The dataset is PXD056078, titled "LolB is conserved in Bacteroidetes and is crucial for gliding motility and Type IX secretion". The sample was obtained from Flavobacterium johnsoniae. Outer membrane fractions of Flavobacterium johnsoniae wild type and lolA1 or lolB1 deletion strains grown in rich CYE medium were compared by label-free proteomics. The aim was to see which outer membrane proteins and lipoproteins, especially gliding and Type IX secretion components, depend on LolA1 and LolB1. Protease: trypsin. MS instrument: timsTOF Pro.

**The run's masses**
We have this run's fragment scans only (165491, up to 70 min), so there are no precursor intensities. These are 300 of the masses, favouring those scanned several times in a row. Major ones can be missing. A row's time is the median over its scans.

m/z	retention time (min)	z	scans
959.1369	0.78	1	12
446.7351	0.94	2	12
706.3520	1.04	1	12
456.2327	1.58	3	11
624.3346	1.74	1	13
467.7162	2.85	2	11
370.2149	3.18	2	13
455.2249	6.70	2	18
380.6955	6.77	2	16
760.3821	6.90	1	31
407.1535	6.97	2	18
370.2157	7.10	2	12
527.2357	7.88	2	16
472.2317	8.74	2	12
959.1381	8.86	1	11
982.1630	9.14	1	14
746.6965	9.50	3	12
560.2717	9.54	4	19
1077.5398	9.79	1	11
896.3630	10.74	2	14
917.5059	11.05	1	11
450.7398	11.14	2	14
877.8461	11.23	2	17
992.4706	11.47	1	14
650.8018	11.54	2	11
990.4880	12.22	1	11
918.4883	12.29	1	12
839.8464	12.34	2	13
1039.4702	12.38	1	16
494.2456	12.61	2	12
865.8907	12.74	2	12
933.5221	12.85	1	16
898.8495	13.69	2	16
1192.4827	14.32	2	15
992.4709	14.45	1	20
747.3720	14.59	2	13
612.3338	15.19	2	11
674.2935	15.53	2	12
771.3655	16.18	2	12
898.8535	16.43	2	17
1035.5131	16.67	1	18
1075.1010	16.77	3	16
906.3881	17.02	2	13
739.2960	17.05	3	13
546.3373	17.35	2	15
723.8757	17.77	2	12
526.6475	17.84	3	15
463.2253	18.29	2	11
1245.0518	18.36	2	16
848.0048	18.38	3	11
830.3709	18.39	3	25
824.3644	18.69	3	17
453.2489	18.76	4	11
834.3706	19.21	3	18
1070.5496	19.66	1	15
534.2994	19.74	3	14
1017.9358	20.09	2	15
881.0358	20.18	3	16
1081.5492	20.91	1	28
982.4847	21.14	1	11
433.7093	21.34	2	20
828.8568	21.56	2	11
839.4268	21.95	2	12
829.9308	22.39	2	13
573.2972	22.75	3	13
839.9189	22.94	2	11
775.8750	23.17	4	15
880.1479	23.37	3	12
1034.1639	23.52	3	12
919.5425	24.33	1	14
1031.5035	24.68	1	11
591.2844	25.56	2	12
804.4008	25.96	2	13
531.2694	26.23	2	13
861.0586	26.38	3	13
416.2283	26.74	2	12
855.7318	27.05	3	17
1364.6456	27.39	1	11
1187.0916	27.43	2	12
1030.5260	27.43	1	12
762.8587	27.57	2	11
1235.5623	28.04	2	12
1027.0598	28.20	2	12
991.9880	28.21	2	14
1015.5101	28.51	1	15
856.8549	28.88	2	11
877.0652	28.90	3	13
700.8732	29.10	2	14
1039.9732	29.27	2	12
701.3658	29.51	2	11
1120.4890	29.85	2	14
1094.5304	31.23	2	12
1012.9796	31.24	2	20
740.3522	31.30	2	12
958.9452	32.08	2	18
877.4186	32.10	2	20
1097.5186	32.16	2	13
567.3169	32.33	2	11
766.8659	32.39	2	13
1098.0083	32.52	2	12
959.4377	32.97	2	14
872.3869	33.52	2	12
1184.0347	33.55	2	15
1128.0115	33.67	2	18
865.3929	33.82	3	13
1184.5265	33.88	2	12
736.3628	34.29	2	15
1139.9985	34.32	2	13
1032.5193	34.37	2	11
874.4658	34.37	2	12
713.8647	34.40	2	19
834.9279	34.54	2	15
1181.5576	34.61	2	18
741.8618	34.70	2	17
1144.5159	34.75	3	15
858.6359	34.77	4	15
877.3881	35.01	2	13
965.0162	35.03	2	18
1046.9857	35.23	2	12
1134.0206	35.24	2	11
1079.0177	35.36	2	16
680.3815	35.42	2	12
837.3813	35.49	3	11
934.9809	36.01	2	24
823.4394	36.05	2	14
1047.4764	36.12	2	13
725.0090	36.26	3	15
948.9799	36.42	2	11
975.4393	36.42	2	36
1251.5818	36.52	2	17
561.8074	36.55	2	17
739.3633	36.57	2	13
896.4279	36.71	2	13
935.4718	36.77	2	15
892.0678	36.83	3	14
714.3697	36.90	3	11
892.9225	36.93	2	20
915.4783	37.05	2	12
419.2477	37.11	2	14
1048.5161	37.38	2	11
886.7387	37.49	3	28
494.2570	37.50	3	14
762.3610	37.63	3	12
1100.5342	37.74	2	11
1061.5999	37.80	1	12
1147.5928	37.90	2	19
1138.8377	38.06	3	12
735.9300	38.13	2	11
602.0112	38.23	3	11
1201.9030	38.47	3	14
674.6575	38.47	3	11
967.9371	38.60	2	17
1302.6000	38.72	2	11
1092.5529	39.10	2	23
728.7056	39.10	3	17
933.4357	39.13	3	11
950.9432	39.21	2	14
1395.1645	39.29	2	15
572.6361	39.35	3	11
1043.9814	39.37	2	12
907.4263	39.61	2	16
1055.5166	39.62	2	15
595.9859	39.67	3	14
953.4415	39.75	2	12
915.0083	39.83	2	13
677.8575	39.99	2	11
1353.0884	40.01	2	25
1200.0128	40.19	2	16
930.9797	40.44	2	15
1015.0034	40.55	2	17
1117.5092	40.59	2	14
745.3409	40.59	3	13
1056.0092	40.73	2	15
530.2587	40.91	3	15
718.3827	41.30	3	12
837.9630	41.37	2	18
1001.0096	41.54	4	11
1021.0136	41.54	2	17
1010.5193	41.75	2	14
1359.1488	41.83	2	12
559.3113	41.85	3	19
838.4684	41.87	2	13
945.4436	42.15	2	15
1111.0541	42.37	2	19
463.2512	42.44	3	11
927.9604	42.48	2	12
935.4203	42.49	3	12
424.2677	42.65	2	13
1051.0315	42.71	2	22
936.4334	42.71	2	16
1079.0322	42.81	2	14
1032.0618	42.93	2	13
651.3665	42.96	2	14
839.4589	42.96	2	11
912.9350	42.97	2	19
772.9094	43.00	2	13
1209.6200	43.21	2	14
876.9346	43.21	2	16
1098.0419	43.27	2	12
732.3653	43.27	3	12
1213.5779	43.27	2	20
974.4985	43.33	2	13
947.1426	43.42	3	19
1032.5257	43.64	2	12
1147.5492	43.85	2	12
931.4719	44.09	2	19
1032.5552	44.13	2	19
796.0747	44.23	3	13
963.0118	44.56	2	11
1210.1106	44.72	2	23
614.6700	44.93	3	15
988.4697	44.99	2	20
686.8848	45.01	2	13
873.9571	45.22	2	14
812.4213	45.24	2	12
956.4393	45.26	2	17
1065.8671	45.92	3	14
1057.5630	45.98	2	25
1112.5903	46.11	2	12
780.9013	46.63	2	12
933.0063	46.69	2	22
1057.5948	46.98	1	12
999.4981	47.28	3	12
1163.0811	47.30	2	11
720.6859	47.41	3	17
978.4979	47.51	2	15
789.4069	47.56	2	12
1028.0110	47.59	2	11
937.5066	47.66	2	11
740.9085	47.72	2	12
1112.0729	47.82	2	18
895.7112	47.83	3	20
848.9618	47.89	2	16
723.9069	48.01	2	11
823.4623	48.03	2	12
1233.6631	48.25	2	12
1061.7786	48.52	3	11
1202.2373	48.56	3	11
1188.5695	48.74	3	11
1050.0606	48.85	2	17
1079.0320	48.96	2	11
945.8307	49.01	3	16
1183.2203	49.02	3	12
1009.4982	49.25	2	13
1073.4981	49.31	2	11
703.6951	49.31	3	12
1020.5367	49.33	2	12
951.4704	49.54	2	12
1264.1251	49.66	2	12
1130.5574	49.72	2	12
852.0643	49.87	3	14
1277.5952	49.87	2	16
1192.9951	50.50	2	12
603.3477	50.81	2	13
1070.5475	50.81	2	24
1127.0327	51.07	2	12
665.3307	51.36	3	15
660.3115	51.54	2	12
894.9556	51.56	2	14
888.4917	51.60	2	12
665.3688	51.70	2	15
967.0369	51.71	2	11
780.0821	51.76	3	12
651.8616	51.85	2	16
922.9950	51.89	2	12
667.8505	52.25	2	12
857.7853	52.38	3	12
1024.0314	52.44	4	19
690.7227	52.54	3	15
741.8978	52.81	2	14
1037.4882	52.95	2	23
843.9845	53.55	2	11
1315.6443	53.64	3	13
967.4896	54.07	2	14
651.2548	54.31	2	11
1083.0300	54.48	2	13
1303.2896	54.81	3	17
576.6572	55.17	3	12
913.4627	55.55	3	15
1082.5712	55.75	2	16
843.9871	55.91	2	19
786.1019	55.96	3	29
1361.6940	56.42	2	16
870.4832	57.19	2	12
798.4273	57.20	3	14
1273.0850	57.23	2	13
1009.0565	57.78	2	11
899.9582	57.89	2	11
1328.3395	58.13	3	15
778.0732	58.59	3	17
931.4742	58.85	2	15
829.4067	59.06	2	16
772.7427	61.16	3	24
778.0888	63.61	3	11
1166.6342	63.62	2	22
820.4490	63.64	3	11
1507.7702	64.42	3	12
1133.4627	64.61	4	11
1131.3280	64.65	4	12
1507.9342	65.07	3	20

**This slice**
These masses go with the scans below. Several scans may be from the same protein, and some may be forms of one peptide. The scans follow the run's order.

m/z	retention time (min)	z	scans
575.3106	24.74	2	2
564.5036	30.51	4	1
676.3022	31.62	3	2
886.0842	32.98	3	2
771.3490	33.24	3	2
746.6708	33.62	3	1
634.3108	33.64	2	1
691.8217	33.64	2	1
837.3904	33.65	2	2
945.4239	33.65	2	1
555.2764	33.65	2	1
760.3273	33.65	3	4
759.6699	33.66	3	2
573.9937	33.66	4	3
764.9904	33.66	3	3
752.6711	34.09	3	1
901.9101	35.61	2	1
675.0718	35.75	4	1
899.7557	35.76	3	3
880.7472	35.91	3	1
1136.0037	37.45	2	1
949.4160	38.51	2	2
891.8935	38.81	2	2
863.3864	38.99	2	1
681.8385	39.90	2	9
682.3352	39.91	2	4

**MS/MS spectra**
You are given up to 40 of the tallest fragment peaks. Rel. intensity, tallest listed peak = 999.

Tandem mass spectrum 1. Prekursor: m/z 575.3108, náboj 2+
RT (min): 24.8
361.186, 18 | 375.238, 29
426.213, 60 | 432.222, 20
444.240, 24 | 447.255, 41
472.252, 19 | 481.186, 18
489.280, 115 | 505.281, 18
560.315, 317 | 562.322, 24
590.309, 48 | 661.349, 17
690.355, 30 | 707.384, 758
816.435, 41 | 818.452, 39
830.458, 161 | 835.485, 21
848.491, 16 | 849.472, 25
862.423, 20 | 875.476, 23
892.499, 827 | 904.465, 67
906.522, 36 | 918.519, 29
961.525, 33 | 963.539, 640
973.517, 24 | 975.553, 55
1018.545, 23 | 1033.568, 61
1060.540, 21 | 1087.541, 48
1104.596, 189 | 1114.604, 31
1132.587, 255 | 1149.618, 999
ID: WAK(+57.02)FANSLR
Estimated confidence: likely
Protein: RagB/SusD domain protein (Fjoh_0404, A5FMX2), if the peptide is right
Ions assigned:
  375.238 y_3
  426.213 b_3-NH3
  472.252 y_4-NH3
  489.280 y_4
  560.315 y_5
  590.309 b_4
  661.349 b_5
  690.355 y_6-NH3
  707.384 y_6
  862.423 b_7
  875.476 y_7-NH3
  892.499 y_7
  963.539 y_8
  1149.618 precursor

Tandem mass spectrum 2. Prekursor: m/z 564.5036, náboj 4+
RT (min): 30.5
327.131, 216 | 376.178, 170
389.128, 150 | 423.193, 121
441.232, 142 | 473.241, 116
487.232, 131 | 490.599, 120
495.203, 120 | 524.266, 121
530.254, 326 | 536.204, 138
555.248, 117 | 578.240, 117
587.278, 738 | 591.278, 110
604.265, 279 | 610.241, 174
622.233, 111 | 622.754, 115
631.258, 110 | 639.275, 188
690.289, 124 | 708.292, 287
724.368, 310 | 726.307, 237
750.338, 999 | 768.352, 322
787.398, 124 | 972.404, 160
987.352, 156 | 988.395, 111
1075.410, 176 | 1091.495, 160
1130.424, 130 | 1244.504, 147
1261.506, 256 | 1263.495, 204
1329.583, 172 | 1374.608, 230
ID: LDHSEGSFDSADLIYGGDTQK
Estimated confidence: probable
Protein: RagB/SusD domain protein (Fjoh_0404, A5FMX2)
Ions assigned:
  473.241 y_4-H2O
  530.254 y_5-H2O
  587.278 y_6-H2O
  631.258 b_12++
  639.275 b_6
  708.292 b_7-H2O
  726.307 b_7
  750.338 y_7-H2O
  768.352 y_7
  988.395 b_9
  1261.506 b_12
  1374.608 b_13

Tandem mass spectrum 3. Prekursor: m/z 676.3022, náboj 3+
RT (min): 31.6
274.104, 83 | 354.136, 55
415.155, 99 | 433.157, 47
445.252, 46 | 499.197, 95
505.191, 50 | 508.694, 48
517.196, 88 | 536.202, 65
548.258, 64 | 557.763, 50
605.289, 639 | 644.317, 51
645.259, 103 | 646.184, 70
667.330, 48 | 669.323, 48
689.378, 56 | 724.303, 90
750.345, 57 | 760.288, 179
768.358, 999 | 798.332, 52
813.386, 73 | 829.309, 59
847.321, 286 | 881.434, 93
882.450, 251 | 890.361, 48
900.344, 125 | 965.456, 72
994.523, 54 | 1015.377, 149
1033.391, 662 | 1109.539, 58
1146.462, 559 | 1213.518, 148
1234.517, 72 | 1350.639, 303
Relative to scan 2, the neutral mass is about 228.10 Da lighter. Recurring here: scan 2's y_7. Shifted by that mass, divided by the ion's charge: scan 2's b_9 to 760.288 (b_7 here), b_12 to 1033.391 (b_10 here), b_12++ to 517.196 (b_10++ here).
ID: HSEGSFDSADLIYGGDTQK
Estimated confidence: confident
Protein: RagB/SusD domain protein (Fjoh_0404, A5FMX2)
Ions assigned:
  274.104 int(SEG)
  354.136 b_3
  415.155 b_8-H2O++
  517.196 b_10++
  548.258 y_5
  605.289 y_6
  645.259 b_6
  750.345 y_7-H2O
  760.288 b_7
  768.358 y_7
  829.309 b_8-H2O
  847.321 b_8
  881.434 y_8
  900.344 b_9-H2O
  994.523 y_9
  1015.377 b_10-H2O
  1033.391 b_10
  1109.539 y_10
  1146.462 b_11

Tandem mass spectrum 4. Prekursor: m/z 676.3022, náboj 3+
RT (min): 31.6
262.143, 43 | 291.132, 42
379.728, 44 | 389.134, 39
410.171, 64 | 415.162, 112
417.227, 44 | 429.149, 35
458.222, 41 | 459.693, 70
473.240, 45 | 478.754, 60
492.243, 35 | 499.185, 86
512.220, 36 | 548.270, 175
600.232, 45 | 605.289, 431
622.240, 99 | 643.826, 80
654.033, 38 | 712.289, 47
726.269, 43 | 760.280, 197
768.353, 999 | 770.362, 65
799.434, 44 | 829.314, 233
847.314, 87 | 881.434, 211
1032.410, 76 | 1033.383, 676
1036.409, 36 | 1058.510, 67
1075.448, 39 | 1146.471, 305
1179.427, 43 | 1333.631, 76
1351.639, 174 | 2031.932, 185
The same precursor as scan 3 and at about the same time. Recurring here: that scan's b_7, b_8, b_10, b_11, y_5, y_6, y_7 and y_8.
ID: HSEGSFDSADLIYGGDTQK
Estimated confidence: probable
Protein: RagB/SusD domain protein (Fjoh_0404, A5FMX2)
Ions assigned:
  415.162 b_8-H2O++
  473.240 y_4-H2O
  548.270 y_5
  605.289 y_6
  760.280 b_7
  768.353 y_7
  829.314 b_8-H2O
  847.314 b_8
  881.434 y_8
  1033.383 b_10
  1146.471 b_11

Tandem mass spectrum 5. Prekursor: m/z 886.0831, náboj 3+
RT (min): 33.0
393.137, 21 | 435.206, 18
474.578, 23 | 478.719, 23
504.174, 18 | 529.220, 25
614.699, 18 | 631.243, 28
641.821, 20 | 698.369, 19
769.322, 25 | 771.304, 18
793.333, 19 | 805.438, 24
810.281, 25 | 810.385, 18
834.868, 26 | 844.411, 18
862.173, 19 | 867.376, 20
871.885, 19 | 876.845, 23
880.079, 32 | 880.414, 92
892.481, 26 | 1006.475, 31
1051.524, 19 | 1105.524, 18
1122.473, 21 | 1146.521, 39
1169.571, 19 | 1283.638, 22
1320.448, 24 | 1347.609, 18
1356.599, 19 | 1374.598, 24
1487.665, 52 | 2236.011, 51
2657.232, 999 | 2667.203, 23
ID: LDHSEGSFDSADLIYGGDTQKW(+15.99)AK
Estimated confidence: unlikely
Protein: RagB/SusD domain protein (Fjoh_0404, A5FMX2), if the peptide is right
Ions assigned:
  435.206 b_4-H2O
  529.220 b_10-H2O++
  631.243 b_12++
  641.821 y_11++
  698.369 y_12++
  880.079 precursor-H2O+++
  880.414 precursor-NH3+++
  1169.571 y_10
  1374.598 b_13
  1487.665 b_14

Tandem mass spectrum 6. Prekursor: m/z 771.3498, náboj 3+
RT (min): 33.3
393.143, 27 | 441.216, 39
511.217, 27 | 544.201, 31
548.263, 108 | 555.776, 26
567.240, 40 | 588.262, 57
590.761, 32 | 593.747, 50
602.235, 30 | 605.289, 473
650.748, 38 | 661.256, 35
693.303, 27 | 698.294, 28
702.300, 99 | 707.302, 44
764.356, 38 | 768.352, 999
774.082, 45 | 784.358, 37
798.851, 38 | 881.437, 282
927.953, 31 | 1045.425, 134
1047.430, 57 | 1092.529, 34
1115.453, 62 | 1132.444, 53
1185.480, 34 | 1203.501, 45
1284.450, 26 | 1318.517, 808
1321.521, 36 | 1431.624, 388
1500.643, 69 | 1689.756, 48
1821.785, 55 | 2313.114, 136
ID: LDH(+57.02)SEGSFDSADLIYGGDTQK
Estimated confidence: unlikely
Protein: RagB/SusD domain protein (Fjoh_0404, A5FMX2), if the peptide is right
Ions assigned:
  393.143 int(YGGD)
  441.216 y_8++
  548.263 y_5
  588.262 y_6-NH3
  605.289 y_6
  650.748 b_12-H2O++
  707.302 b_13-H2O++
  768.352 y_7
  881.437 y_8
  1045.425 b_9
  1092.529 y_10-NH3
  1132.444 b_10
  1185.480 b_11-H2O
  1203.501 b_11
  1318.517 b_12
  1431.624 b_13
  1689.756 b_15-H2O
  1821.785 b_17

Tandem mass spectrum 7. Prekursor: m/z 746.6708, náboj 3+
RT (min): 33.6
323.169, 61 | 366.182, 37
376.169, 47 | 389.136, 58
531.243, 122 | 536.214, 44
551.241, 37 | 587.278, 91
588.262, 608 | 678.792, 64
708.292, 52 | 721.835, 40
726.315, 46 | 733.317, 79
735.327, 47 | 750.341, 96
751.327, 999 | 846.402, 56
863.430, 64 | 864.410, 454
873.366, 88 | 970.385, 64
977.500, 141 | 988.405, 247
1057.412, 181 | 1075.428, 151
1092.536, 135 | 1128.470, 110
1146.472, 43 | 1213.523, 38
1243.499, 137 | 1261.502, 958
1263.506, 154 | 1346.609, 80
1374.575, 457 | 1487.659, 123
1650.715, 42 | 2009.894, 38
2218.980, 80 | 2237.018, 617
Against scan 2, this peptide measures about 16.99 Da lighter. The peaks in common include that scan's b_7, b_9 and b_12.
ID: LDHSEGSFDSADLIYGGDTQ(-17.03)K
Estimated confidence: likely
Protein: RagB/SusD domain protein (Fjoh_0404, A5FMX2), if the peptide is right
Ions assigned:
  366.182 b_3
  376.169 y_7++
  531.243 y_5
  588.262 y_6
  678.792 b_13-H2O++
  708.292 b_7-H2O
  726.315 b_7
  733.317 y_7-H2O
  735.327 b_14-H2O++
  751.327 y_7
  846.402 y_8-H2O
  864.410 y_8
  873.366 b_8
  970.385 b_9-H2O
  977.500 y_9
  988.405 b_9
  1057.412 b_10-H2O
  1075.428 b_10
  1092.536 y_10
  1128.470 b_11-H2O
  1146.472 b_11
  1243.499 b_12-H2O
  1261.502 b_12
  1374.575 b_13
  1487.659 b_14
  1650.715 b_15
  2009.894 y_19

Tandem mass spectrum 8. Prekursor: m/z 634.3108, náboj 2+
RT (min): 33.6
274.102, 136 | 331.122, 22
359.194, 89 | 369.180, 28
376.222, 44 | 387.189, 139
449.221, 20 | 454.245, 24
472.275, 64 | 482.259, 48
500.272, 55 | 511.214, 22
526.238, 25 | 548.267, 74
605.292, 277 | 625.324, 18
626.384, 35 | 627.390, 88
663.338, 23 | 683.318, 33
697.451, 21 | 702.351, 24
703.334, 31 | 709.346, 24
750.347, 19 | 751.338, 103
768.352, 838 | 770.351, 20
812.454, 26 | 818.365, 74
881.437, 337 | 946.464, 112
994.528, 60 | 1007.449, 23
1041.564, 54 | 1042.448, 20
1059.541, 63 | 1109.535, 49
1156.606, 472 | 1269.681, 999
Against scan 3, the neutral mass is about 759.28 Da lighter. Shared peaks include scan 3's y_5, y_6, y_7, y_8, y_9 and y_10. Moved by the same mass: scan 3's b_11 to 387.189 (b_4 here).
ID: SADLIYGGDTQK
Estimated confidence: confident
Protein: RagB/SusD domain protein (Fjoh_0404, A5FMX2)
Ions assigned:
  274.102 b_3
  359.194 y_3-NH3
  369.180 b_4-H2O
  376.222 y_3
  387.189 b_4
  472.275 a_5
  482.259 b_5-H2O
  500.272 b_5
  548.267 y_5
  605.292 y_6
  663.338 b_6
  702.351 b_7-H2O
  750.347 y_7-H2O
  751.338 y_7-NH3
  768.352 y_7
  881.437 y_8
  994.528 y_9
  1109.535 y_10

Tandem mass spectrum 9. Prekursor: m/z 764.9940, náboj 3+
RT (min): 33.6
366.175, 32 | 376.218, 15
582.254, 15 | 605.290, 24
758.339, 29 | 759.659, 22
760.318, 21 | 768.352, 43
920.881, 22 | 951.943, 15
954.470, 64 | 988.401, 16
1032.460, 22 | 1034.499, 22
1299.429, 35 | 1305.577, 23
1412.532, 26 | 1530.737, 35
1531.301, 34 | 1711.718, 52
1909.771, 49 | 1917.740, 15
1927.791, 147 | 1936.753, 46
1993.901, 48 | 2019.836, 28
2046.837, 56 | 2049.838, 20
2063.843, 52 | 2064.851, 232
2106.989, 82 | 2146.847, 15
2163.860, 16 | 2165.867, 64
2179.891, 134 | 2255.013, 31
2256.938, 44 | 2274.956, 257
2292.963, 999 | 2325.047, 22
ID: unassigned

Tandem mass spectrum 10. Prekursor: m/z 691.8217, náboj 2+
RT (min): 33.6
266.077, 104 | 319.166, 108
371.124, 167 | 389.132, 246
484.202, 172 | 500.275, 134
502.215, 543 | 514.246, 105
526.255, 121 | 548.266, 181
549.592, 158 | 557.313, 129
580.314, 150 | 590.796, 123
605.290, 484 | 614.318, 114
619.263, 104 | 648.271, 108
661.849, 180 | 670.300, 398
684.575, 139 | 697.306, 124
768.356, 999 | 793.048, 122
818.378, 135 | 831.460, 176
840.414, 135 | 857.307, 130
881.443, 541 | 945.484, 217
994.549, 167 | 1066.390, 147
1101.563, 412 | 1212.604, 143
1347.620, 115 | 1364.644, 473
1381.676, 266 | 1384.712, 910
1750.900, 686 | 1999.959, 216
Compared with scan 8, the neutral mass is about 115.02 Da heavier. Recurring here: scan 8's y_5, y_6, y_7 and y_8. Shifted by that mass: that scan's b_3 to 389.132 (b_4 here), b_4 to 502.215 (b_5 here).
ID: DSADLIYGGDTQK
Estimated confidence: confident
Protein: RagB/SusD domain protein (Fjoh_0404, A5FMX2)
Ions assigned:
  371.124 b_4-H2O
  389.132 b_4
  484.202 b_5-H2O
  502.215 b_5
  548.266 y_5
  590.796 y_11++
  605.290 y_6
  768.356 y_7
  881.443 y_8

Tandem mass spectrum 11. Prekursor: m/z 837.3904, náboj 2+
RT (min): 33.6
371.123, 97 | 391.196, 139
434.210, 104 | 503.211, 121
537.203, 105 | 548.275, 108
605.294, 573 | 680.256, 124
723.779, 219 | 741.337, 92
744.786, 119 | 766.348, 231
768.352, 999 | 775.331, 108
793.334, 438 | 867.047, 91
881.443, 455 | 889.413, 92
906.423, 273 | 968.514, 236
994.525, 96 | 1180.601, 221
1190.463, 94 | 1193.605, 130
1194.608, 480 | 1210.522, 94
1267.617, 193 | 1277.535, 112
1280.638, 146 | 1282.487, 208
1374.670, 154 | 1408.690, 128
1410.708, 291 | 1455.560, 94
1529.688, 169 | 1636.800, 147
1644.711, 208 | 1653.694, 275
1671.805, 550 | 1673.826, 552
Relative to scan 10, this peptide measures about 291.14 Da heavier. The peaks in common include scan 10's y_5, y_6, y_7 and y_8. Moved by the same mass: that scan's b_4 to 680.256 (b_7 here), b_5 to 793.334 (b_8 here).
ID: GSFDSADLIYGGDTQK
Estimated confidence: confident
Protein: RagB/SusD domain protein (Fjoh_0404, A5FMX2)
Ions assigned:
  548.275 y_5
  605.294 y_6
  680.256 b_7
  768.352 y_7
  775.331 b_8-H2O
  793.334 b_8
  881.443 y_8
  906.423 b_9
  994.525 y_9
  1180.601 y_11
  1267.617 y_12
  1529.688 y_14

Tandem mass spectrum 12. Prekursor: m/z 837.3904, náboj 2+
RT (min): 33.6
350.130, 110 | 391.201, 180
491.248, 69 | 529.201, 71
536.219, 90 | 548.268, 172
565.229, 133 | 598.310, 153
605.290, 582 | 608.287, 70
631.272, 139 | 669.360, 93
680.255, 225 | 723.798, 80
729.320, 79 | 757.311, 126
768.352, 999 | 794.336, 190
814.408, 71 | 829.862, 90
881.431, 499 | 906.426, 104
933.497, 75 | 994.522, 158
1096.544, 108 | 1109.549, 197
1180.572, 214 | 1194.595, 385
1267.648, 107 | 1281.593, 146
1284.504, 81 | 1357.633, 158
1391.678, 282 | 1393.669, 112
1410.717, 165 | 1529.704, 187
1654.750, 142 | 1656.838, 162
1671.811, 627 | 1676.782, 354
Same precursor as scan 11 and at about the same time. The peaks in common include scan 11's b_7, b_9, y_5, y_6, y_7, y_8, y_9 and y_14.
ID: GSFDSADLIYGGDTQK
Estimated confidence: confident
Protein: RagB/SusD domain protein (Fjoh_0404, A5FMX2)
Ions assigned:
  391.201 int(IYGG)
  491.248 y_4
  548.268 y_5
  565.229 b_6
  605.290 y_6
  680.255 b_7
  768.352 y_7
  881.431 y_8
  906.426 b_9
  994.522 y_9
  1109.549 y_10
  1180.572 y_11
  1529.704 y_14

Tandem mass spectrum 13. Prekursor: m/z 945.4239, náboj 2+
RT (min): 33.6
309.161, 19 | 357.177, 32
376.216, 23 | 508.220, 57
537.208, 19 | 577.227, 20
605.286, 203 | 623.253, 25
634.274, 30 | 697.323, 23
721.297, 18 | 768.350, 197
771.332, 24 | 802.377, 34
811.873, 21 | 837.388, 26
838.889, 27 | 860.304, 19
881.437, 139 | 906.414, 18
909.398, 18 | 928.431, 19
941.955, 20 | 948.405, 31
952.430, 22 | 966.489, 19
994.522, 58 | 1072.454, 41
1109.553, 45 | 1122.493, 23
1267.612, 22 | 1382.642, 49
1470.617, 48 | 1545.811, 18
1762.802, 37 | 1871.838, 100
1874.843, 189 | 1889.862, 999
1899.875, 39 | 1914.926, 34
Relative to scan 3, this peptide measures about 137.05 Da lighter. Recurring here: scan 3's y_6, y_7, y_8, y_9 and y_10.
ID: SEGSFDSADLIYGGDTQK
Estimated confidence: confident
Protein: RagB/SusD domain protein (Fjoh_0404, A5FMX2)
Ions assigned:
  376.216 y_3
  605.286 y_6
  768.350 y_7
  837.388 y_16++
  881.437 y_8
  994.522 y_9
  1109.553 y_10
  1122.493 b_11
  1267.612 y_12
  1382.642 y_13

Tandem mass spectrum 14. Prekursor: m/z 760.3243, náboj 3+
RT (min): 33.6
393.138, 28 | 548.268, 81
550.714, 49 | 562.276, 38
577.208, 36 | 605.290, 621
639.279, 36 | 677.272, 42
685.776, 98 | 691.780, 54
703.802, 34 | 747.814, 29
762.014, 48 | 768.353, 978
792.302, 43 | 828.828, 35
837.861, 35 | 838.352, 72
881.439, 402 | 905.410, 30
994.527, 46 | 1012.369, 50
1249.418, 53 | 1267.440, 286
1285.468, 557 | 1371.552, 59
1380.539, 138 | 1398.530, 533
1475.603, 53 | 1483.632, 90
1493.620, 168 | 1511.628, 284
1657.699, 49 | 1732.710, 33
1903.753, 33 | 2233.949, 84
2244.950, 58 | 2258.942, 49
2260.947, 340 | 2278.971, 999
ID: LDHSEGSFDSADLIYGGDTQK + an aluminium ion in place of three protons (+23.958 Da) (site open)
Estimated confidence: possible
Protein: RagB/SusD domain protein (Fjoh_0404, A5FMX2), if the peptide is right
Ions assigned:
  548.268 y_5
  605.290 y_6
  639.279 b_6
  703.802 y_13++
  768.353 y_7
  828.828 b_15-H2O++
  837.861 b_15++
  881.439 y_8
  994.527 y_9
  1012.369 b_9
  1267.440 b_12-H2O
  1285.468 b_12
  1380.539 b_13-H2O
  1398.530 b_13
  1483.632 a_14
  1493.620 b_14-H2O
  1511.628 b_14
  1903.753 b_18
  2278.971 precursor

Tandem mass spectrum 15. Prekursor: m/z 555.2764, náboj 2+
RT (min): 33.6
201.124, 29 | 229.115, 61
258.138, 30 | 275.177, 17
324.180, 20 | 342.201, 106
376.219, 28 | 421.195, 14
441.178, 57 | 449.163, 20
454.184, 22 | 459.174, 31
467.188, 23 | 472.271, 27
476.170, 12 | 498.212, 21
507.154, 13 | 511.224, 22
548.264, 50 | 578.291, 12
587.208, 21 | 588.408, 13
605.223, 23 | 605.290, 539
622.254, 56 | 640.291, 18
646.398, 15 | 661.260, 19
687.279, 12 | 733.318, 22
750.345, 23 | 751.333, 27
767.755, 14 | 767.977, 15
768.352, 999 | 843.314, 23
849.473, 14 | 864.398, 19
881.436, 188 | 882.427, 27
Compared with scan 8, this peptide measures about 158.07 Da lighter. The peaks in common include that scan's y_3, y_5, y_6, y_7 and y_8. Shifted by that mass: that scan's b_4 to 229.115 (b_2 here), b_5 to 342.201 (b_3 here).
ID: DLIYGGDTQK
Estimated confidence: confident
Protein: RagB/SusD domain protein (Fjoh_0404, A5FMX2)
Ions assigned:
  201.124 a_2
  229.115 b_2
  342.201 b_3
  376.219 y_3
  548.264 y_5
  605.290 y_6
  750.345 y_7-H2O
  751.333 y_7-NH3
  768.352 y_7
  864.398 y_8-NH3
  881.436 y_8

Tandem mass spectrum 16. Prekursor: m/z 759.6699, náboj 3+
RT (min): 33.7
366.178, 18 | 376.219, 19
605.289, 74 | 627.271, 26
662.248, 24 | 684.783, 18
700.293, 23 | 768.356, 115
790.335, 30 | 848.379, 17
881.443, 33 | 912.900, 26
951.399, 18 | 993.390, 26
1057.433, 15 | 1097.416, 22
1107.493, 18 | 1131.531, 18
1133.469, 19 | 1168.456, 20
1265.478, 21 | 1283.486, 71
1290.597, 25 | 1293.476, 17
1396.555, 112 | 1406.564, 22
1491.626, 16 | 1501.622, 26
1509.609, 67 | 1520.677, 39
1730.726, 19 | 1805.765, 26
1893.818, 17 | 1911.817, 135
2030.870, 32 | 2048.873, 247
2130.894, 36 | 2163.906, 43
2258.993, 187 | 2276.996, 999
Relative to scan 3, the neutral mass is about 250.10 Da heavier. Recurring here: that scan's y_6, y_7 and y_8. Shifted by that mass: that scan's b_10 to 1283.486 (b_12 here), b_11 to 1396.555 (b_13 here).
ID: LDHSEGSFDSADLIYGGDTQK with a sodium ion in place of a proton (+21.982 Da); the site is not settled
Estimated confidence: probable
Protein: RagB/SusD domain protein (Fjoh_0404, A5FMX2)
Ions assigned:
  366.178 b_3
  376.219 y_3
  605.289 y_6
  768.356 y_7
  848.379 y_16++
  881.443 y_8
  912.900 y_17++
  951.399 b_18++
  1057.433 b_10-H2O
  1131.531 y_10
  1265.478 b_12-H2O
  1283.486 b_12
  1396.555 b_13
  1491.626 b_14-H2O
  1893.818 y_18-H2O
  1911.817 y_18
  2030.870 y_19-H2O
  2048.873 y_19
  2130.894 b_20
  2163.906 y_20
  2276.996 precursor

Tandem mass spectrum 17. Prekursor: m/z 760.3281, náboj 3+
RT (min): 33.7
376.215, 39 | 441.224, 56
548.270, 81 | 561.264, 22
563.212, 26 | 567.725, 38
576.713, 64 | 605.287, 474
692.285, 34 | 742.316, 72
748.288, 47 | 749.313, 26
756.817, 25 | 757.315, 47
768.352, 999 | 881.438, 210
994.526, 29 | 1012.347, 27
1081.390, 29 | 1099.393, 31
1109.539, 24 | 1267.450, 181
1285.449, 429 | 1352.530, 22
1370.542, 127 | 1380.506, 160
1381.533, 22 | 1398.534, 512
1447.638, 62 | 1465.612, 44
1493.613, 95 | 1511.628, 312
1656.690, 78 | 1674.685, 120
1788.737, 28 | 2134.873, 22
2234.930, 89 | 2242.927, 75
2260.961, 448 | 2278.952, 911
Against scan 16, this peptide measures about 1.97 Da heavier. The peaks in common include scan 16's y_3, y_6, y_7 and y_8. Shifted by that mass: scan 16's b_12 to 1285.449, b_13 to 1398.534.
ID: LDHSEGSFDSADLIYGGDTQK + an aluminium ion in place of three protons (+23.958 Da) (site open)
Estimated confidence: probable
Protein: RagB/SusD domain protein (Fjoh_0404, A5FMX2)
Ions assigned:
  376.215 y_3
  441.224 y_8++
  548.270 y_5
  576.713 b_11-H2O++
  605.287 y_6
  768.352 y_7
  881.438 y_8
  994.526 y_9
  1012.347 b_9
  1081.390 b_10-H2O
  1099.393 b_10
  1109.539 y_10
  1267.450 b_12-H2O
  1285.449 b_12
  1370.542 a_13
  1380.506 b_13-H2O
  1398.534 b_13
  1493.613 b_14-H2O
  1511.628 b_14
  1656.690 b_15-H2O
  1674.685 b_15
  1788.737 b_17

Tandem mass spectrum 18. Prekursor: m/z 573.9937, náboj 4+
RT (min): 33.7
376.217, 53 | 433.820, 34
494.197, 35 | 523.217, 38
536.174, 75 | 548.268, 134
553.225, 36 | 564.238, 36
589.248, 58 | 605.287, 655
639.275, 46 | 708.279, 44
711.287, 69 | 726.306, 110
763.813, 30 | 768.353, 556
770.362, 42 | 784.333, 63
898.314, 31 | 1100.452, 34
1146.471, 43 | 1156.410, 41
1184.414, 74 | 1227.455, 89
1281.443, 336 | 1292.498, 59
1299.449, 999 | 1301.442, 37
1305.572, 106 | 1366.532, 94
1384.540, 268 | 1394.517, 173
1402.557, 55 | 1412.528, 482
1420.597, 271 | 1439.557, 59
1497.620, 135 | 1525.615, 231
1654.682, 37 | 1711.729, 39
Relative to scan 2, the neutral mass is about 37.96 Da heavier. Shared peaks include that scan's b_6, b_7 and y_7. Shifted by that mass: scan 2's b_12 to 1299.449.
ID: LDHSEGSFDSADLIYGGDTQK + a calcium ion in place of two protons (+37.947 Da) (site open)
Estimated confidence: probable
Protein: RagB/SusD domain protein (Fjoh_0404, A5FMX2)
Ions assigned:
  376.217 y_3
  548.268 y_5
  564.238 b_5-H2O
  605.287 y_6
  639.275 b_6
  726.306 b_7
  768.353 y_7
  784.333 y_14++
  1146.471 b_11
  1281.443 b_12-H2O
  1299.449 b_12
  1305.572 y_12
  1384.540 a_13
  1394.517 b_13-H2O
  1412.528 b_13
  1420.597 y_13
  1497.620 a_14
  1525.615 b_14
  1654.682 y_15
  1711.729 y_16

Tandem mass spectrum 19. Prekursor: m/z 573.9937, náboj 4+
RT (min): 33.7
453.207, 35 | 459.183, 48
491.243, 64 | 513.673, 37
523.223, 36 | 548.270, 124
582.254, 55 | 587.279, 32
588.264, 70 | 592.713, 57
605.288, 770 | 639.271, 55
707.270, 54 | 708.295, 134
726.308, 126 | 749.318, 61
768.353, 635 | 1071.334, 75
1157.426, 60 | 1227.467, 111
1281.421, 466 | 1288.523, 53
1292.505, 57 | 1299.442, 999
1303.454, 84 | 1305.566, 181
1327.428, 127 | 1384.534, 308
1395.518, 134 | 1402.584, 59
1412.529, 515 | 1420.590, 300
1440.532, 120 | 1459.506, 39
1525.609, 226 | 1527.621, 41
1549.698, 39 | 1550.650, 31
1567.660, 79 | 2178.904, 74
The same precursor as scan 18 and at about the same time. A modification may sit on another residue here, which would move the fragments between the two sites. Shared peaks include that scan's b_7, b_12, b_13, b_14, y_5, y_6, y_7 and y_13.
ID: LDHSEGSFDSADLIYGGDTQK and a calcium ion in place of two protons (+37.947 Da), position not fixed by the fragments
Estimated confidence: probable
Protein: RagB/SusD domain protein (Fjoh_0404, A5FMX2)
Ions assigned:
  453.207 b_4
  491.243 y_4
  513.673 b_9++
  548.270 y_5
  582.254 b_5
  587.279 y_6-H2O
  588.264 y_6-NH3
  592.713 b_11++
  605.288 y_6
  639.271 b_6
  708.295 b_7-H2O
  726.308 b_7
  768.353 y_7
  1281.421 b_12-H2O
  1299.442 b_12
  1384.534 a_13
  1402.584 y_13-H2O
  1412.529 b_13
  1420.590 y_13
  1525.609 b_14
  1550.650 y_14-NH3
  1567.660 y_14

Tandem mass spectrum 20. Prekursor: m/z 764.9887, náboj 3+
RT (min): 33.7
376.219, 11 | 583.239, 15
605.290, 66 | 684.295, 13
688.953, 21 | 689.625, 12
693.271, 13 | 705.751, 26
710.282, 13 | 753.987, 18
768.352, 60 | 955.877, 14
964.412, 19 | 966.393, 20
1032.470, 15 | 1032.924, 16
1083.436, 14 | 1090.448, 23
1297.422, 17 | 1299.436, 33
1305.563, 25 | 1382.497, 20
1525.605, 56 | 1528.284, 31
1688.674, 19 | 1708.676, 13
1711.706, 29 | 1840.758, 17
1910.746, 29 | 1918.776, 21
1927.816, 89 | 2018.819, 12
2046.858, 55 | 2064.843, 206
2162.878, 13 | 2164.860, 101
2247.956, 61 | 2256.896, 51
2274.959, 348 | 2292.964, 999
The same neutral mass as scan 18, at another charge and at about the same time. Recurring here: that scan's b_12, b_14, y_3, y_6, y_7, y_12 and y_16.
ID: LDHSEGSFDSADLIYGGDTQK with a calcium ion in place of two protons (+37.947 Da) (unlocalised)
Estimated confidence: probable
Protein: RagB/SusD domain protein (Fjoh_0404, A5FMX2)
Ions assigned:
  376.219 y_3
  605.290 y_6
  688.953 y_19+++
  768.352 y_7
  955.877 y_18-NH3++
  1032.924 y_19++
  1090.448 y_20++
  1299.436 b_12
  1305.563 y_12
  1525.605 b_14
  1688.674 b_15
  1711.706 y_16
  1840.758 y_17
  1910.746 y_18-NH3
  2018.819 b_19
  2046.858 y_19-H2O
  2064.843 y_19
  2292.964 precursor

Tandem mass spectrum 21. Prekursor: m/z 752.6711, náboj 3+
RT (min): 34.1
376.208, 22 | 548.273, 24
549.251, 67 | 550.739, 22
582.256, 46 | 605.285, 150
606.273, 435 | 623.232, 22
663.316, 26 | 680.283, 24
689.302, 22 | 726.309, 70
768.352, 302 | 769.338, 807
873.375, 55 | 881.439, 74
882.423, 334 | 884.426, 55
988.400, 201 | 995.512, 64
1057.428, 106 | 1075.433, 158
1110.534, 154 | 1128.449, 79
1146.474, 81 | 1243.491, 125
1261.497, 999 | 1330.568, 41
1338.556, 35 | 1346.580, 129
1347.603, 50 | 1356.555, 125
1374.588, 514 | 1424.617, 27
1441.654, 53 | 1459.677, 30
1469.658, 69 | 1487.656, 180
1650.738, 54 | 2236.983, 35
Against scan 2, the neutral mass is about 1.01 Da heavier. Recurring here: scan 2's b_7, b_9, b_12 and b_13.
ID: LDHSEGSFDSADLIYGGDTQ(+0.98)K
Estimated confidence: probable
Protein: RagB/SusD domain protein (Fjoh_0404, A5FMX2)
Ions assigned:
  549.251 y_5
  582.256 b_5
  606.273 y_6
  726.309 b_7
  769.338 y_7
  873.375 b_8
  882.423 y_8
  988.400 b_9
  995.512 y_9
  1057.428 b_10-H2O
  1075.433 b_10
  1110.534 y_10
  1128.449 b_11-H2O
  1146.474 b_11
  1243.491 b_12-H2O
  1261.497 b_12
  1356.555 b_13-H2O
  1374.588 b_13
  1459.677 a_14
  1469.658 b_14-H2O
  1487.656 b_14
  1650.738 b_15

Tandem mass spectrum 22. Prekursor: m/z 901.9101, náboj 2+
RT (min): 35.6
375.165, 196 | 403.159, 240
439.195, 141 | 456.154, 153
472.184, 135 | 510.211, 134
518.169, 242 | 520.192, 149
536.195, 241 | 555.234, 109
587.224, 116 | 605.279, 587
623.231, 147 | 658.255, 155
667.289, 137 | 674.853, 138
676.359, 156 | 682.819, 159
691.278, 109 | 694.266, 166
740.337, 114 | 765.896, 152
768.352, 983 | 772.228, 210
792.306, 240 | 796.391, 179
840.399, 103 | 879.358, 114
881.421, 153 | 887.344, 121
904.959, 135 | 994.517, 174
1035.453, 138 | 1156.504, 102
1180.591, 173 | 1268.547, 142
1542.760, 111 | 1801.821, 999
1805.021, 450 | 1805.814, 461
Compared with scan 13, the neutral mass is about 87.03 Da lighter. The peaks in common include scan 13's y_6, y_7, y_8 and y_9. Moved by the same mass: that scan's b_11 to 1035.453 (b_10 here), y_12 to 1180.591 (y_11 here).
ID: EGSFDSADLIYGGDTQK
Estimated confidence: probable
Protein: RagB/SusD domain protein (Fjoh_0404, A5FMX2)
Ions assigned:
  403.159 b_4-H2O
  536.195 b_5
  605.279 y_6
  623.231 b_6
  682.819 y_13-H2O++
  694.266 b_7
  768.352 y_7
  881.421 y_8
  994.517 y_9
  1035.453 b_10
  1180.591 y_11

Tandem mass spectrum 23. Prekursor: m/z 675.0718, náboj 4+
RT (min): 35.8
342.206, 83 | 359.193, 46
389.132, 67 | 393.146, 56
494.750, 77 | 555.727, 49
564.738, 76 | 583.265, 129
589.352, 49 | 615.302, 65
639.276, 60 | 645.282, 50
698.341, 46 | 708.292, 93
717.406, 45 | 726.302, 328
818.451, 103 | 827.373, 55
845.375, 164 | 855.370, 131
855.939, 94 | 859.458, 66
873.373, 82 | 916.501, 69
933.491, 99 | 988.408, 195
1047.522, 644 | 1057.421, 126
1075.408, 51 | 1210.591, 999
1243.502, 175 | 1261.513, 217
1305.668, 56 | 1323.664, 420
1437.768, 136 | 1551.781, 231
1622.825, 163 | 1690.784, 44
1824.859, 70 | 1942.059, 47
Relative to scan 2, the neutral mass is about 442.27 Da heavier. Recurring here: scan 2's b_6, b_7, b_9 and b_12.
ID: LDHSEGSFDSADLIYGGDTQK(+57.02)WAK
Estimated confidence: likely
Other candidates: LDHSEGSFDSADLIYGGDTQKWAK(+57.02) [unlikely]
Protein: RagB/SusD domain protein (Fjoh_0404, A5FMX2), if the peptide is right
Ions assigned (first sequence):
  342.206 int(DLI)
  389.132 int(DSAD)
  564.738 b_11-H2O++
  589.352 y_4
  639.276 b_6
  708.292 b_7-H2O
  717.406 y_5
  726.302 b_7
  818.451 y_6
  827.373 b_22+++
  845.375 b_16-H2O++
  855.370 b_8-H2O
  873.373 b_8
  933.491 y_7
  988.408 b_9
  1047.522 y_9
  1057.421 b_10-H2O
  1210.591 y_10
  1243.502 b_12-H2O
  1261.513 b_12
  1305.668 y_11-H2O
  1323.664 y_11
  1551.781 y_13
  1622.825 y_14
  1824.859 y_16

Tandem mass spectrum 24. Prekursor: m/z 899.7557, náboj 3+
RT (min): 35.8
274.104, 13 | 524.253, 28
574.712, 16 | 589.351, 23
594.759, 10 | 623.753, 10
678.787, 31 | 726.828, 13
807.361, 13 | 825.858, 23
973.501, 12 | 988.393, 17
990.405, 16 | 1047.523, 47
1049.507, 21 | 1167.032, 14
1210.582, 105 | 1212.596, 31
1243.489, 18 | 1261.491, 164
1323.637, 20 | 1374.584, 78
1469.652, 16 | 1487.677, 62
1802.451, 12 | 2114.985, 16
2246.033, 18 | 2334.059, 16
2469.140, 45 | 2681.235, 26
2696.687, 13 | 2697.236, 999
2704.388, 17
ID: LDHSEGSFDSADLIYGGDTQK(+57.02)WAK
Estimated confidence: unlikely
Protein: RagB/SusD domain protein (Fjoh_0404, A5FMX2), if the peptide is right
Ions assigned:
  274.104 int(SEG)
  589.351 y_4
  678.787 b_13-H2O++
  825.858 b_15++
  988.393 b_9
  1047.523 y_9
  1049.507 y_19-H2O++
  1210.582 y_10
  1243.489 b_12-H2O
  1261.491 b_12
  1374.584 b_13
  1469.652 b_14-H2O
  1487.677 b_14
  2469.140 y_22
  2697.236 precursor

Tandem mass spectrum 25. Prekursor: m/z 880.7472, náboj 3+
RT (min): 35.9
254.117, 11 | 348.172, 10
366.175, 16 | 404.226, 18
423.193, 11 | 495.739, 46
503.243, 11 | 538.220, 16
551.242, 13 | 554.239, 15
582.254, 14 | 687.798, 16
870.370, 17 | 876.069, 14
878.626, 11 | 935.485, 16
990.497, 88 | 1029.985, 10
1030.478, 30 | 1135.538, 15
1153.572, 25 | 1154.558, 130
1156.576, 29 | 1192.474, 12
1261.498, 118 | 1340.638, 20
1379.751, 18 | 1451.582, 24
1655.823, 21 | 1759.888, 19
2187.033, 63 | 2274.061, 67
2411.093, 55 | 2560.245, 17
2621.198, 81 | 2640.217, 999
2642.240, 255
Relative to scan 21, the neutral mass is about 384.23 Da heavier. Recurring here: that scan's b_5 and b_12. Moved by the same mass: scan 21's y_6 to 990.497 (y_9 here), y_7 to 1153.572 (y_10 here), y_9 to 1379.751 (y_12 here).
ID: LDHSEGSFDSADLIYGGDTQKWAK
Estimated confidence: probable
Protein: RagB/SusD domain protein (Fjoh_0404, A5FMX2)
Ions assigned:
  348.172 b_3-H2O
  366.175 b_3
  404.226 y_3
  538.220 b_10++
  582.254 b_5
  687.798 b_13++
  990.497 y_9
  1029.985 y_19++
  1135.538 y_10-H2O
  1153.572 y_10
  1261.498 b_12
  1379.751 y_12
  2640.217 precursor

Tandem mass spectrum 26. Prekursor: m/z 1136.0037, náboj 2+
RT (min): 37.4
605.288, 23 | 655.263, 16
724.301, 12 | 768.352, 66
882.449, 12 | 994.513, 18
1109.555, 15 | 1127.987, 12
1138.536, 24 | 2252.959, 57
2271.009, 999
ID: LDH(+15.99)SEGSFDSADLIYGGDTQK
Estimated confidence: unlikely
Protein: RagB/SusD domain protein (Fjoh_0404, A5FMX2), if the peptide is right
Ions assigned:
  605.288 y_6
  655.263 b_6
  724.301 b_7-H2O
  768.352 y_7
  994.513 y_9
  1109.555 y_10
  2271.009 precursor

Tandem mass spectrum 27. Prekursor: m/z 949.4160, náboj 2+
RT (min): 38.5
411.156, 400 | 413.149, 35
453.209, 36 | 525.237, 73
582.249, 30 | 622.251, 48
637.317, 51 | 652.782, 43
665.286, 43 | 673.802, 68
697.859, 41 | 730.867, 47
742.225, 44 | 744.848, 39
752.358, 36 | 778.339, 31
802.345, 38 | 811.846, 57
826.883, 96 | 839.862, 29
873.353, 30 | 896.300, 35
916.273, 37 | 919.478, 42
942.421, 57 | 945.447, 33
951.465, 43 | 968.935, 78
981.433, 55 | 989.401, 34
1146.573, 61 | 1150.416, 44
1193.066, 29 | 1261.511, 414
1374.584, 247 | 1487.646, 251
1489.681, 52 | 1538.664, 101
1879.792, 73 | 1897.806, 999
Compared with scan 21, this peptide measures about 358.17 Da lighter. Shared peaks include scan 21's b_5, b_12, b_13 and b_14. Shifted by that mass: scan 21's y_7 to 411.156 (y_4 here), y_10 to 752.358 (y_7 here).
ID: LDHSEGSFDSADLIYGGD
Estimated confidence: probable
Protein: RagB/SusD domain protein (Fjoh_0404, A5FMX2)
Ions assigned:
  411.156 y_4
  453.209 b_4
  582.249 b_5
  622.251 b_12-H2O++
  637.317 y_6
  752.358 y_7
  1261.511 b_12
  1374.584 b_13
  1487.646 b_14
  1897.806 precursor

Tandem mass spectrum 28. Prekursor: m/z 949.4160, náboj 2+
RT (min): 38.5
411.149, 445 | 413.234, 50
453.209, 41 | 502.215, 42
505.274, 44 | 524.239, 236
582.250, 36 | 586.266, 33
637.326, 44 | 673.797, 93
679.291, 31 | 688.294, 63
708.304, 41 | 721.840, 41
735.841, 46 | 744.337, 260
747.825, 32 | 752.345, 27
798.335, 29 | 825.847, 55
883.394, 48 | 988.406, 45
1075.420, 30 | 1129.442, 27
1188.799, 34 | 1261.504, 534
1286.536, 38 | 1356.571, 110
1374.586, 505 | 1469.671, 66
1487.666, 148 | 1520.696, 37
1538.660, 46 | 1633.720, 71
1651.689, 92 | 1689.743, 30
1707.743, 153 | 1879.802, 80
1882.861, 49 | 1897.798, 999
Same precursor as scan 27 and at about the same time. The peaks in common include scan 27's b_4, b_5, b_12, b_13, b_14, y_4, y_6 and y_7.
ID: LDHSEGSFDSADLIYGGD
Estimated confidence: confident
Protein: RagB/SusD domain protein (Fjoh_0404, A5FMX2)
Ions assigned:
  411.149 y_4
  453.209 b_4
  524.239 y_5
  582.250 b_5
  637.326 y_6
  708.304 b_7-H2O
  744.337 b_14++
  752.345 y_7
  988.406 b_9
  1075.420 b_10
  1261.504 b_12
  1356.571 b_13-H2O
  1374.586 b_13
  1469.671 b_14-H2O
  1487.666 b_14
  1651.689 y_16-H2O
  1689.743 b_16-H2O
  1707.743 b_16
  1897.798 precursor

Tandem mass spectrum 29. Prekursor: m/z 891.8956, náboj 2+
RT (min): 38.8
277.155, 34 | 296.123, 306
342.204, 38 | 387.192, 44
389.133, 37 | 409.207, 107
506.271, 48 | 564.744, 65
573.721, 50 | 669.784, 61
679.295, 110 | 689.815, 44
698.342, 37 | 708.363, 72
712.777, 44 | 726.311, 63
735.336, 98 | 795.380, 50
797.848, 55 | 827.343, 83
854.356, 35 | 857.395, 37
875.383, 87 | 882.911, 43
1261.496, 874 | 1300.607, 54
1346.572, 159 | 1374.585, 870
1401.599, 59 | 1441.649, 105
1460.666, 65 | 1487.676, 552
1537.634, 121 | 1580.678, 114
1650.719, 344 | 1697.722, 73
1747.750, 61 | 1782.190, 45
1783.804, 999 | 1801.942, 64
Relative to scan 27, the neutral mass is about 115.04 Da lighter. Shared peaks include scan 27's b_12, b_13 and b_14. Moved by the same mass: scan 27's y_4 to 296.123 (y_3 here).
ID: LDHSEGSFDSADLIYGG
Estimated confidence: probable
Protein: RagB/SusD domain protein (Fjoh_0404, A5FMX2)
Ions assigned:
  277.155 int(IY)
  296.123 y_3
  342.204 int(DLI)
  389.133 int(DSAD)
  409.207 y_4
  564.744 b_11-H2O++
  708.363 y_7
  726.311 b_7
  735.336 b_14-H2O++
  795.380 y_8
  1261.496 b_12
  1374.585 b_13
  1487.676 b_14
  1650.719 b_15

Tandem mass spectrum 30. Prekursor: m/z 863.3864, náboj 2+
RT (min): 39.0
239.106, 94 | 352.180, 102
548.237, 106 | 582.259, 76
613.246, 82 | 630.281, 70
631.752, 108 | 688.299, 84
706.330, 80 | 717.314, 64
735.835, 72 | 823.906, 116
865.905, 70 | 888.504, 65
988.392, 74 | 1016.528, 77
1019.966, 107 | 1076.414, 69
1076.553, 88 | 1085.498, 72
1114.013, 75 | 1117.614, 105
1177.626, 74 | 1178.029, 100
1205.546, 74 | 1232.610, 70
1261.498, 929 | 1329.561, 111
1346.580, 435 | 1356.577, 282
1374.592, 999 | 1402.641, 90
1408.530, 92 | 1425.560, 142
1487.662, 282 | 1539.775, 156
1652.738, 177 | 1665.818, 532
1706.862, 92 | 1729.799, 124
Relative to scan 29, the neutral mass is about 57.02 Da lighter. Shared peaks include scan 29's b_12, b_13 and b_14. Shifted by that mass: scan 29's y_3 to 239.106 (y_2 here), y_4 to 352.180 (y_3 here).
ID: LDHSEGSFDSADLIYG
Estimated confidence: likely
Protein: RagB/SusD domain protein (Fjoh_0404, A5FMX2), if the peptide is right
Ions assigned:
  239.106 y_2
  352.180 y_3
  582.259 b_5
  988.392 b_9
  1261.498 b_12
  1346.580 a_13
  1356.577 b_13-H2O
  1374.592 b_13
  1487.662 b_14

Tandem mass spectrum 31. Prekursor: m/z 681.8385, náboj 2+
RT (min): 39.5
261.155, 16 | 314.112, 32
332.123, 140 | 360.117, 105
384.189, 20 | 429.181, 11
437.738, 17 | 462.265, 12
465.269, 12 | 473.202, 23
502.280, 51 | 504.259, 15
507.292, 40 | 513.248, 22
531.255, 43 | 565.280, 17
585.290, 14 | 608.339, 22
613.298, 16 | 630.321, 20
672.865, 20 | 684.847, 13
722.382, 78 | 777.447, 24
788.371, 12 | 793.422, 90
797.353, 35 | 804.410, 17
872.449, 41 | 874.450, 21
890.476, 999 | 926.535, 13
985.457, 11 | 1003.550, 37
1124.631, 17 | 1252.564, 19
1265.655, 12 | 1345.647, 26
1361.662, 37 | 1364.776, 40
ID: D(-18.01)DFLPANTFVNK
Estimated confidence: likely
Other candidates: DD(-18.01)FLPANTFVNK [unlikely]
Protein: RagB/SusD domain protein (Fjoh_0404, A5FMX2)
Ions assigned (first sequence):
  261.155 y_2
  332.123 a_3
  360.117 b_3
  384.189 int(PANT)
  473.202 b_4
  502.280 y_9++
  507.292 y_4
  531.255 int(PANTF)
  608.339 y_5
  630.321 int(PANTFV)
  722.382 y_6
  793.422 y_7
  872.449 y_8-H2O
  890.476 y_8
  1003.550 y_9
  1265.655 y_11

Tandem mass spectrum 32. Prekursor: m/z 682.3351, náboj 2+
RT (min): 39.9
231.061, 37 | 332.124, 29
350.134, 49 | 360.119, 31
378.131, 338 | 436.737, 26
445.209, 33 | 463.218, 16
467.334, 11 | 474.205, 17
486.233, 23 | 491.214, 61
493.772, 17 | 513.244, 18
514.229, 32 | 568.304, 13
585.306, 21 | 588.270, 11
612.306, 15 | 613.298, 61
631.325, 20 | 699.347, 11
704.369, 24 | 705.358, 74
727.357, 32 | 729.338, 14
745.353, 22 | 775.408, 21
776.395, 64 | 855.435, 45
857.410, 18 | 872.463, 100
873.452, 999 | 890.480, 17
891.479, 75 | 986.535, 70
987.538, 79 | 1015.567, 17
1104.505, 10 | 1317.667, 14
ID: DDFLPAN(-17.03)TFVNK
Estimated confidence: unlikely
Other candidates: DDFLPANTFVN(-17.03)K [unlikely]
Protein: RagB/SusD domain protein (Fjoh_0404, A5FMX2), if the peptide is right
Ions assigned (first sequence):
  231.061 b_2
  350.134 a_3
  360.119 b_3-H2O
  378.131 b_3
  445.209 int(N(-17.03)TFV)
  463.218 a_4
  491.214 b_4
  493.772 y_9++
  514.229 int(PAN(-17.03)TF)
  588.270 b_5
  613.298 int(PAN(-17.03)TFV)
  705.358 y_6
  776.395 y_7
  855.435 y_8-H2O
  873.452 y_8
  986.535 y_9
  987.538 y_9 iso1

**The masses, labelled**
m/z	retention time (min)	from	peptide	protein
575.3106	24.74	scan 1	WAK(+57.02)FANSLR (uncertain)	RagB/SusD domain protein (A5FMX2), if the peptide is right
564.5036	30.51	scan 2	LDHSEGSFDSADLIYGGDTQK	RagB/SusD domain protein (A5FMX2)
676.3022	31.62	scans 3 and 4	HSEGSFDSADLIYGGDTQK	RagB/SusD domain protein (A5FMX2)
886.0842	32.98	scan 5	LDHSEGSFDSADLIYGGDTQKW(+15.99)AK (only a guess)	RagB/SusD domain protein (A5FMX2), if the peptide is right
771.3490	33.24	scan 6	LDH(+57.02)SEGSFDSADLIYGGDTQK (only a guess)	RagB/SusD domain protein (A5FMX2), if the peptide is right
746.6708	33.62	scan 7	LDHSEGSFDSADLIYGGDTQ(-17.03)K (uncertain)	RagB/SusD domain protein (A5FMX2), if the peptide is right
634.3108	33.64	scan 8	SADLIYGGDTQK	RagB/SusD domain protein (A5FMX2)
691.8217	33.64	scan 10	DSADLIYGGDTQK	RagB/SusD domain protein (A5FMX2)
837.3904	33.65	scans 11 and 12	GSFDSADLIYGGDTQK	RagB/SusD domain protein (A5FMX2)
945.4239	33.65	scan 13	SEGSFDSADLIYGGDTQK	RagB/SusD domain protein (A5FMX2)
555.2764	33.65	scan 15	DLIYGGDTQK	RagB/SusD domain protein (A5FMX2)
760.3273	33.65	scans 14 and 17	LDHSEGSFDSADLIYGGDTQK and an aluminium ion in place of three protons (+23.958 Da), position not fixed by the fragments	RagB/SusD domain protein (A5FMX2)
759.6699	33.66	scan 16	LDHSEGSFDSADLIYGGDTQK plus a sodium ion in place of a proton (+21.982 Da), site not determined	RagB/SusD domain protein (A5FMX2)
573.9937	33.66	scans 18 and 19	LDHSEGSFDSADLIYGGDTQK plus a calcium ion in place of two protons (+37.947 Da), site not determined	RagB/SusD domain protein (A5FMX2)
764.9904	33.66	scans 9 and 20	LDHSEGSFDSADLIYGGDTQK plus a calcium ion in place of two protons (+37.947 Da), site not determined	RagB/SusD domain protein (A5FMX2)
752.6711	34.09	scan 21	LDHSEGSFDSADLIYGGDTQ(+0.98)K	RagB/SusD domain protein (A5FMX2)
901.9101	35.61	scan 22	EGSFDSADLIYGGDTQK	RagB/SusD domain protein (A5FMX2)
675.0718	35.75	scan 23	LDHSEGSFDSADLIYGGDTQK(+57.02)WAK (uncertain)	RagB/SusD domain protein (A5FMX2), if the peptide is right
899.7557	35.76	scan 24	LDHSEGSFDSADLIYGGDTQK(+57.02)WAK (only a guess)	RagB/SusD domain protein (A5FMX2), if the peptide is right
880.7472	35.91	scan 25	LDHSEGSFDSADLIYGGDTQKWAK	RagB/SusD domain protein (A5FMX2)
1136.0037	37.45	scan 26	LDH(+15.99)SEGSFDSADLIYGGDTQK (only a guess)	RagB/SusD domain protein (A5FMX2), if the peptide is right
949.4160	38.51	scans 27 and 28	LDHSEGSFDSADLIYGGD	RagB/SusD domain protein (A5FMX2)
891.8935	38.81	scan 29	LDHSEGSFDSADLIYGG	RagB/SusD domain protein (A5FMX2)
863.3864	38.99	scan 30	LDHSEGSFDSADLIYG (uncertain)	RagB/SusD domain protein (A5FMX2), if the peptide is right
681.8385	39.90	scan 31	D(-18.01)DFLPANTFVNK (site uncertain)	RagB/SusD domain protein (A5FMX2)
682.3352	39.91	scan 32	DDFLPAN(-17.03)TFVNK (only a guess)	RagB/SusD domain protein (A5FMX2), if the peptide is right

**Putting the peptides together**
- Scans 2, 3, 4, 8, 10, 11, 12, 13, 15, 16, 17, 18, 19, 20, 21, 22, 25, 27, 28, 29 and 31: 12 peptides of RagB/SusD domain protein (Fjoh_0404, A5FMX2). These scans cover residues 189-212 and 277-288 of its 488 residues. Scans 1, 5, 6, 7, 14, 23, 24, 26, 30 and 32 may belong here too.